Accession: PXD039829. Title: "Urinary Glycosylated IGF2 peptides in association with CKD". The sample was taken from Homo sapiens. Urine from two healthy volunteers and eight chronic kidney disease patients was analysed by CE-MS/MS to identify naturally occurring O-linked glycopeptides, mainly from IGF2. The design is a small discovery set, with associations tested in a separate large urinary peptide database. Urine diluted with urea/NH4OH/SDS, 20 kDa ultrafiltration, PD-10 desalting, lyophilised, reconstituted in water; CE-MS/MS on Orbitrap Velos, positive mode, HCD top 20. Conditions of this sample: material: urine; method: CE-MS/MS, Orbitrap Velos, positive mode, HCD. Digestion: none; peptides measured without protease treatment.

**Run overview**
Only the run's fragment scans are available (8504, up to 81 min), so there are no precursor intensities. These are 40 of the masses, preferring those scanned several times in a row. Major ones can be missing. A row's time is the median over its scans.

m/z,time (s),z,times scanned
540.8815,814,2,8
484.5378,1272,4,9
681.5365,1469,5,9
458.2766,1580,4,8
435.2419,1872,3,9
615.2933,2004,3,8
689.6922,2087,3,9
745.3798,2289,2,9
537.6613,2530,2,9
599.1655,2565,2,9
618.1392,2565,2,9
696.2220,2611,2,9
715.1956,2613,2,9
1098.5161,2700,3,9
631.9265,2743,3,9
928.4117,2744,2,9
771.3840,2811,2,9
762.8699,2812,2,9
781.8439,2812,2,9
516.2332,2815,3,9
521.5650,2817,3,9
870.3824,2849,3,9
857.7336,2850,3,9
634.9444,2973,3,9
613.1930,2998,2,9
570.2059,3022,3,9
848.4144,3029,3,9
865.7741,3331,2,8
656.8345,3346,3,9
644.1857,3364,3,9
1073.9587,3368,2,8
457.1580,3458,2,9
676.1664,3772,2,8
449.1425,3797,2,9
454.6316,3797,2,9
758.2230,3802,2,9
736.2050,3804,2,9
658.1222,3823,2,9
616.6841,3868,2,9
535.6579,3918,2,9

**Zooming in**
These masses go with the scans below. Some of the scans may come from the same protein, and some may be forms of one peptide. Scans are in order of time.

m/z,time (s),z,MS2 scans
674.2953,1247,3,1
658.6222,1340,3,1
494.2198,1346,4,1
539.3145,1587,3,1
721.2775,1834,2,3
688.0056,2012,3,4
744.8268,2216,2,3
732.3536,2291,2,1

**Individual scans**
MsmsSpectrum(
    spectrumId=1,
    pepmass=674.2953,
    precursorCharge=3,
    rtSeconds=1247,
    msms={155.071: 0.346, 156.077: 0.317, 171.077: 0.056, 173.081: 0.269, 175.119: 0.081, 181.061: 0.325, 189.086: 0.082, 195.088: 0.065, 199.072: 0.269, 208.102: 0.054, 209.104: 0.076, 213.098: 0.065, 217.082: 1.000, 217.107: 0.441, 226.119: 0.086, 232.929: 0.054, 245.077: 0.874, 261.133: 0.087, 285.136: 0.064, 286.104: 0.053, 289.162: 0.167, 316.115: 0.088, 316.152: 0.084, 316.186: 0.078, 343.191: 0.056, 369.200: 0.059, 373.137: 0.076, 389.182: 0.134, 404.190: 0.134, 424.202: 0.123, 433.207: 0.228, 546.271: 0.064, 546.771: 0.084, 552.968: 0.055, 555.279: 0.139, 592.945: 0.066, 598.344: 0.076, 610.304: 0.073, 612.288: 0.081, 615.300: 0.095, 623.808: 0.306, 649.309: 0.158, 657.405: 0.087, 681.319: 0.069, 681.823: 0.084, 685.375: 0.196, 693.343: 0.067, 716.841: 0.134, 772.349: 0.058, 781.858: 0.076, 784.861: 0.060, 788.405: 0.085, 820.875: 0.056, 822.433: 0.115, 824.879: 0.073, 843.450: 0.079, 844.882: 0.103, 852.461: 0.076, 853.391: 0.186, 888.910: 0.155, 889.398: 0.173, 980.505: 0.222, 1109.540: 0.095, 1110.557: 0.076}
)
First choice: DEAGSEADHEGTHSTKRGH (99%)
Fragment annotation: 156.077 = y1; 171.077 = int ST-H2O; 189.086 = int ST; 195.088 = y2-H2O; 213.098 = y2; 217.082 = a2; 245.077 = b2; 316.115 = b3; 343.191 = y6++; 369.200 = y3; 373.137 = b4; 546.271 = y10-H2O++; 546.771 = y10-NH3++; 555.279 = y10++; 598.344 = y5; 615.300 = y11-NH3++; 623.808 = y11++; 681.319 = y12++; 681.823 = y12++ isotope; 685.375 = y6; 716.841 = y13++; 772.349 = y14-H2O++; 822.433 = y7; 824.879 = y15++; 844.882 = y16-NH3++; 853.391 = y16++; 888.910 = y17++; 980.505 = y9; 1109.540 = y10

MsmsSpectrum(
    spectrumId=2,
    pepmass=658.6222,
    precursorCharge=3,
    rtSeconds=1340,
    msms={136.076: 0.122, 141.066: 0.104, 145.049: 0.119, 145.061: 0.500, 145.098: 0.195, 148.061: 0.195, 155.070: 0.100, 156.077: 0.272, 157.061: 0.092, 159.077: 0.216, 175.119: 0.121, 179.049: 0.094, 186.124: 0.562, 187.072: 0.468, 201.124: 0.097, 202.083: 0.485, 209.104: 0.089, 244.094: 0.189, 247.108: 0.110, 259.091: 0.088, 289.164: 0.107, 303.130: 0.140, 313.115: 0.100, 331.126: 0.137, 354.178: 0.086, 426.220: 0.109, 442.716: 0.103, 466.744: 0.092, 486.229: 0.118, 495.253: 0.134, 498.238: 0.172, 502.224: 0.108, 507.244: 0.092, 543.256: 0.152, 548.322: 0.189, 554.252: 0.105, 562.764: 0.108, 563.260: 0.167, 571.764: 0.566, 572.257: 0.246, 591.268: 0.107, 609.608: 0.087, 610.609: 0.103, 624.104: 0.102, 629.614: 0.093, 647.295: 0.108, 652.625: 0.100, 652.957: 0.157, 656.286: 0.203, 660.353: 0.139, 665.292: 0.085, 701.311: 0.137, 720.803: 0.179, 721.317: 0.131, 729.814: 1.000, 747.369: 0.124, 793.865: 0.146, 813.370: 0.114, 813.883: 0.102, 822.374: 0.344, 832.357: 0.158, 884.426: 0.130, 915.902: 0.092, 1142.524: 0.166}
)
First choice: SGGEGKGGSDGGGSHRKEGEE (99%)
Fragment annotation: 145.061 = b2; 148.061 = y1; 159.077 = int GE-CO; 186.124 = int GK; 187.072 = int GE; 202.083 = b3; 244.094 = int GGE; 259.091 = y2-H2O; 303.130 = a4; 313.115 = b4-H2O; 331.126 = b4; 442.716 = y7++; 486.229 = y8++; 498.238 = b6-H2O; 543.256 = y10++; 562.764 = y11-H2O++; 563.260 = y11-NH3++; 571.764 = y11++; 591.268 = y5; 610.609 = y19+++; 629.614 = y20+++; 652.625 = precursor-H2O+++; 652.957 = precursor-NH3+++; 701.311 = y14++; 720.803 = y15-H2O++; 729.814 = y15++; 747.369 = y6; 793.865 = y16++; 813.370 = y17-H2O++; 822.374 = y17++; 832.357 = b10; 884.426 = y7; 1142.524 = y11

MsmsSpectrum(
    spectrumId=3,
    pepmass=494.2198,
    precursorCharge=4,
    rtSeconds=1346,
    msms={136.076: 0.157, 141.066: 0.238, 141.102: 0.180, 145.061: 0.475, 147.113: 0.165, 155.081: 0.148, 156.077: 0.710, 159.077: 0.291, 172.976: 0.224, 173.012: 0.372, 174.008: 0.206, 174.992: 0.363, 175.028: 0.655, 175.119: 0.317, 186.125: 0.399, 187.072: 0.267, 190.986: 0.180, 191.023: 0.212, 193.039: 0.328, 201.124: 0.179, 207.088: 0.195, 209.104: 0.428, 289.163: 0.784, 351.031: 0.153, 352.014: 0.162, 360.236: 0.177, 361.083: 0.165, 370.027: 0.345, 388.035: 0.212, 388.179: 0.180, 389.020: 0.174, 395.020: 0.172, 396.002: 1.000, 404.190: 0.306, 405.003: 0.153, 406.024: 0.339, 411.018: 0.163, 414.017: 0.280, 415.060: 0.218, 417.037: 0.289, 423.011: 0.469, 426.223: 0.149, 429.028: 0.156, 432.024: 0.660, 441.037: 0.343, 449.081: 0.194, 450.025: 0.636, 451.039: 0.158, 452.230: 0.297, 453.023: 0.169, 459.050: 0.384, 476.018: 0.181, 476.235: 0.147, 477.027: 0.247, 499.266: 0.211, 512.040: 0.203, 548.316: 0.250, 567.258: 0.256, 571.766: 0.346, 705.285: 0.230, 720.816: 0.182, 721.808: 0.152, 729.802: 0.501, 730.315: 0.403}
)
The same neutral mass as scan 2, in a different charge state and at about the same time. The peaks in common include that scan's b2, y11++ and y15++.
First choice: SGGEGKGGSDGGGSHRKEGEE (60%)
Fragment annotation: 145.061 = b2; 571.766 = y11++; 720.816 = y15-H2O++; 729.802 = y15++

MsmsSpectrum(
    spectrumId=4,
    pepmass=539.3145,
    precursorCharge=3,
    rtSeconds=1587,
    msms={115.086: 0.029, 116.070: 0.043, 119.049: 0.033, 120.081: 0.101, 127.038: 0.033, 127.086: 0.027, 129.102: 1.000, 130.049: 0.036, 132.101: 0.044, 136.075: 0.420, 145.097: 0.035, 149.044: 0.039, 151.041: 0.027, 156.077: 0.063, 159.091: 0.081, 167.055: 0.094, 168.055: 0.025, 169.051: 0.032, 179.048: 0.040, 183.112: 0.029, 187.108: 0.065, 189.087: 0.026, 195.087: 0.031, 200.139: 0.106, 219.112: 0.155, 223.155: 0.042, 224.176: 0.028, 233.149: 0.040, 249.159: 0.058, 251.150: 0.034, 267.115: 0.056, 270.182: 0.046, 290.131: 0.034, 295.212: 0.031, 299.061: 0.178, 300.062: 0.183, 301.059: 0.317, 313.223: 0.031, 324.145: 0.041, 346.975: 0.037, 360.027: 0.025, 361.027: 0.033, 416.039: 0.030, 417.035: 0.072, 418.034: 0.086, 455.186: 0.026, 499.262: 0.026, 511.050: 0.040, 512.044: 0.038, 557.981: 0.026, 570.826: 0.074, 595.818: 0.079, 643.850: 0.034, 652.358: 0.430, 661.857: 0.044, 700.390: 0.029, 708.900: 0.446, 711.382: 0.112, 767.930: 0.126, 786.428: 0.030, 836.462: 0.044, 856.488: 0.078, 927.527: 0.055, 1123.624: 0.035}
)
First choice: AKLYGRAPQLRETL (99%)
Fragment annotation: 132.101 = y1; 136.075 = imm Y; 183.112 = b2-NH3; 200.139 = b2; 233.149 = y2; 295.212 = b3-H2O; 313.223 = b3; 570.826 = y10++; 643.850 = y11-NH3++; 652.358 = y11++; 700.390 = y12-NH3++; 708.900 = y12++; 856.488 = y7; 927.527 = y8; 1123.624 = y10-NH3

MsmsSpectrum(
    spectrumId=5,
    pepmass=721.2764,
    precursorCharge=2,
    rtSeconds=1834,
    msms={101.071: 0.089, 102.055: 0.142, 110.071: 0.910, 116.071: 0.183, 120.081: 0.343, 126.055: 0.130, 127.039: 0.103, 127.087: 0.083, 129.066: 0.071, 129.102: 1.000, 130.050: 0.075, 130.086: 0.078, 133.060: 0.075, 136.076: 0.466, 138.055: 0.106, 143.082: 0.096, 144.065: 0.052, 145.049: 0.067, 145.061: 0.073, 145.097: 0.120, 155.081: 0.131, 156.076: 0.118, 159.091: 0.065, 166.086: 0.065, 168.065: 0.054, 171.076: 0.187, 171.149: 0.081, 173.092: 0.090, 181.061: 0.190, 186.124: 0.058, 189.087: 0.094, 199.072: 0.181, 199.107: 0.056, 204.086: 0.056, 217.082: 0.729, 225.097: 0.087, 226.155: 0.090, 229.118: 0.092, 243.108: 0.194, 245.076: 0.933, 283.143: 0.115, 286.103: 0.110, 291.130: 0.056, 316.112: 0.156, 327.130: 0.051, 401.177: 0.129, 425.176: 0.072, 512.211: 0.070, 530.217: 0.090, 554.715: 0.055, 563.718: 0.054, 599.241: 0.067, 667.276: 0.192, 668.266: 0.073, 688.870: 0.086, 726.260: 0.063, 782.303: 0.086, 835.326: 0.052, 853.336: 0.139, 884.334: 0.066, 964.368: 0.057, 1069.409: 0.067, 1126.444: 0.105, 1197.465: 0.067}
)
Compared with scan 1, this peptide measures about 579.33 Da lighter. The peaks in common include scan 1's b2 and b3. Moved by the same mass, divided by the ion's charge: scan 1's y7 to 243.108 (y2 here), y9 to 401.177 (y4 here), y10 to 530.217 (y5 here), y16++ to 563.718 (y11++ here), y17++ to 599.241 (y12++ here).
First choice: DEAGSEADHEGTHS (99%)
Fragment annotation: 101.071 = int AG-CO; 102.055 = imm E; 110.071 = imm H; 129.066 = int AG; 145.061 = int GS; 217.082 = a2; 225.097 = y2-H2O; 243.108 = y2; 245.076 = b2; 316.112 = b3; 401.177 = y4; 425.176 = int HEGT; 512.211 = y5-H2O; 530.217 = y5; 554.715 = y11-H2O++; 563.718 = y11++; 599.241 = y12++; 667.276 = y6; 782.303 = y7; 835.326 = y8-H2O; 853.336 = y8; 964.368 = y9-H2O; 1069.409 = y10; 1126.444 = y11; 1197.465 = y12

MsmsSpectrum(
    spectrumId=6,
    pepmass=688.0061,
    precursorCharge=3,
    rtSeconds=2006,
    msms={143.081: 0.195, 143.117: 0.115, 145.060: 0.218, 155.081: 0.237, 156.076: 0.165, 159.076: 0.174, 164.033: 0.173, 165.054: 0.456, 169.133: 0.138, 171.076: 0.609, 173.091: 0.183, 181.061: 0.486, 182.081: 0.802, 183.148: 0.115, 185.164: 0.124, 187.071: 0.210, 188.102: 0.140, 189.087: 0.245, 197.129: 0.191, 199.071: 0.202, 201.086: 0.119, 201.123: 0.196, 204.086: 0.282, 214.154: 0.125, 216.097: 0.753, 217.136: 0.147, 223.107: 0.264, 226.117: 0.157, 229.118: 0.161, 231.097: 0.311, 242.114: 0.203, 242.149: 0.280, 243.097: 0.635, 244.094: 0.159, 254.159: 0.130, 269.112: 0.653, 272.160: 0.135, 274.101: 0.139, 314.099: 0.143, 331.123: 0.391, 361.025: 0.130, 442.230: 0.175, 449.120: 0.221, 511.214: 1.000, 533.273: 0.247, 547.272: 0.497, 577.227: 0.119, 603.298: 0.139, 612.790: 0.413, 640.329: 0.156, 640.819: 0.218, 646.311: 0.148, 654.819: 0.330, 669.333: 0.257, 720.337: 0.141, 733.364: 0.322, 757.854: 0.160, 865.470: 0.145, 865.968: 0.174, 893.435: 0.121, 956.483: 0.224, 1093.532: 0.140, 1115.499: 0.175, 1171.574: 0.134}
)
First choice: SQDASDGLQRLHMLQISY (90%)
Fragment annotation: 182.081 = y1; 188.102 = a2; 199.071 = b2-NH3; 216.097 = b2; 269.112 = y2; 274.101 = int DAS; 314.099 = b3-NH3; 331.123 = b3; 646.311 = b12-NH3++; 654.819 = b12++; 720.337 = b13++; 1171.574 = b11

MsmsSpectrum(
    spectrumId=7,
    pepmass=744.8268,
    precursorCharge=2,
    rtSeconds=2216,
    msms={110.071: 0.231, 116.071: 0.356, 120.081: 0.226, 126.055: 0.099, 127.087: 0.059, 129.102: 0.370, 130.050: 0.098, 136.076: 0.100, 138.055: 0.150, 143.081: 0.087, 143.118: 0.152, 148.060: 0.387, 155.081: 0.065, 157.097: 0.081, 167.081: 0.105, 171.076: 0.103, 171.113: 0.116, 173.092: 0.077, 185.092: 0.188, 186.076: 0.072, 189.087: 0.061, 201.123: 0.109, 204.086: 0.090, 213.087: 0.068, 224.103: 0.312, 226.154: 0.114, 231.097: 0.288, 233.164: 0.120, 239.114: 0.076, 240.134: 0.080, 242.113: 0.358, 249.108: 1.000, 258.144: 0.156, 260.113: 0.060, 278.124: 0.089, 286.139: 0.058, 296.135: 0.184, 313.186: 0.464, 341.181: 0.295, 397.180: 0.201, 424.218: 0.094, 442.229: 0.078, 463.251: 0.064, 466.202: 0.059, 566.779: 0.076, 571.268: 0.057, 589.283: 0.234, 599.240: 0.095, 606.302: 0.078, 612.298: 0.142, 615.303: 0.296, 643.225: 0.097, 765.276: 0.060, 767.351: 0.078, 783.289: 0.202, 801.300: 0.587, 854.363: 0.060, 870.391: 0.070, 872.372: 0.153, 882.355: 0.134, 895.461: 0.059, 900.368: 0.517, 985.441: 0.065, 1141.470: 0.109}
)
First choice: ASHTSDSDVPSGVTE (99%)
Fragment annotation: 110.071 = imm H; 129.102 = int GV-CO; 130.050 = y1-H2O; 148.060 = y1; 157.097 = int GV; 167.081 = int PS-H2O; 171.076 = int TS-H2O; 185.092 = int PS; 189.087 = int TS; 201.123 = int VT; 224.103 = int PSG-H2O; 231.097 = y2-H2O; 239.114 = int HT; 240.134 = int GVT-H2O; 242.113 = int PSG; 249.108 = y2; 258.144 = int GVT; 278.124 = b3-H2O; 296.135 = b3; 341.181 = int VPSG; 397.180 = b4; 442.229 = int PSGVT; 466.202 = b5-H2O; 571.268 = y6-H2O; 589.283 = y6; 599.240 = b6; 783.289 = b8-H2O; 801.300 = b8; 872.372 = a9; 882.355 = b9-H2O; 900.368 = b9; 1141.470 = b12

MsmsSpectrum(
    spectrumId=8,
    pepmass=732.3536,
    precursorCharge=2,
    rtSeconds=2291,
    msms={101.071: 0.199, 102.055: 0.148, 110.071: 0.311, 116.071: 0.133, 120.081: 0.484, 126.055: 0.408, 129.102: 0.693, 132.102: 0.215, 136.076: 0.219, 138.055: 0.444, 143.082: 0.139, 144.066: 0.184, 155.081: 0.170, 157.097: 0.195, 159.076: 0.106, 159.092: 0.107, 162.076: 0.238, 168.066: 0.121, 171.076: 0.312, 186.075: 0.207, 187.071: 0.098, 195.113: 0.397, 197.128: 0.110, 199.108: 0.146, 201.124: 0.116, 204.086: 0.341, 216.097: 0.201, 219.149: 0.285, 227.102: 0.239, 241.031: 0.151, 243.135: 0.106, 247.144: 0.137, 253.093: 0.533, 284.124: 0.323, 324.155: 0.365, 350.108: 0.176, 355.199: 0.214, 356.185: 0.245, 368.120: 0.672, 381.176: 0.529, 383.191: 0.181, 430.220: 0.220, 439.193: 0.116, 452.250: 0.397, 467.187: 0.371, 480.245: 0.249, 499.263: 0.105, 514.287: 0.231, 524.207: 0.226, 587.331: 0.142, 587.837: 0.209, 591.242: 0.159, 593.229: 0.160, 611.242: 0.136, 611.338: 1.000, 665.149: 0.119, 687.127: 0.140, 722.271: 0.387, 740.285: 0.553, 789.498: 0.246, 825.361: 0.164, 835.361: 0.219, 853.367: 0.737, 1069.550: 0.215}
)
First choice: DHDVGSELPPEGVL (99%)
Fragment annotation: 102.055 = imm E; 110.071 = imm H; 132.102 = y1; 253.093 = b2; 284.124 = int PEG; 324.155 = int PPE; 350.108 = b3-H2O; 368.120 = b3; 381.176 = int PPEG; 383.191 = int PEGV; 439.193 = a4; 467.187 = b4; 480.245 = int PPEGV; 514.287 = y5; 524.207 = b5; 593.229 = b6-H2O; 611.242 = b6; 611.338 = y6; 722.271 = b7-H2O; 740.285 = b7; 835.361 = b8-H2O; 853.367 = b8

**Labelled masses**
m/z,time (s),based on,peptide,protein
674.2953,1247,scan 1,DEAGSEADHEGTHSTKRGH,FGA
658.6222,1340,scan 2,SGGEGKGGSDGGGSHRKEGEE,CD99
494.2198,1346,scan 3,SGGEGKGGSDGGGSHRKEGEE (uncertain),"CD99, if the peptide is right"
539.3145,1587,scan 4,AKLYGRAPQLRETL,AMBP
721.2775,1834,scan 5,DEAGSEADHEGTHS,FGA
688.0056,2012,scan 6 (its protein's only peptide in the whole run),SQDASDGLQRLHMLQISY,PROCR (rests on one peptide)
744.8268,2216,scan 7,ASHTSDSDVPSGVTE,CLU
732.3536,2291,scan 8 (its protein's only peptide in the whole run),DHDVGSELPPEGVL,PCSK1N (rests on one peptide)

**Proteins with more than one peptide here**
- Scans 1 and 5: 2 peptides of Fibrinogen alpha chain (FGA, P02671). These scans cover residues 605-623 of its 866 residues.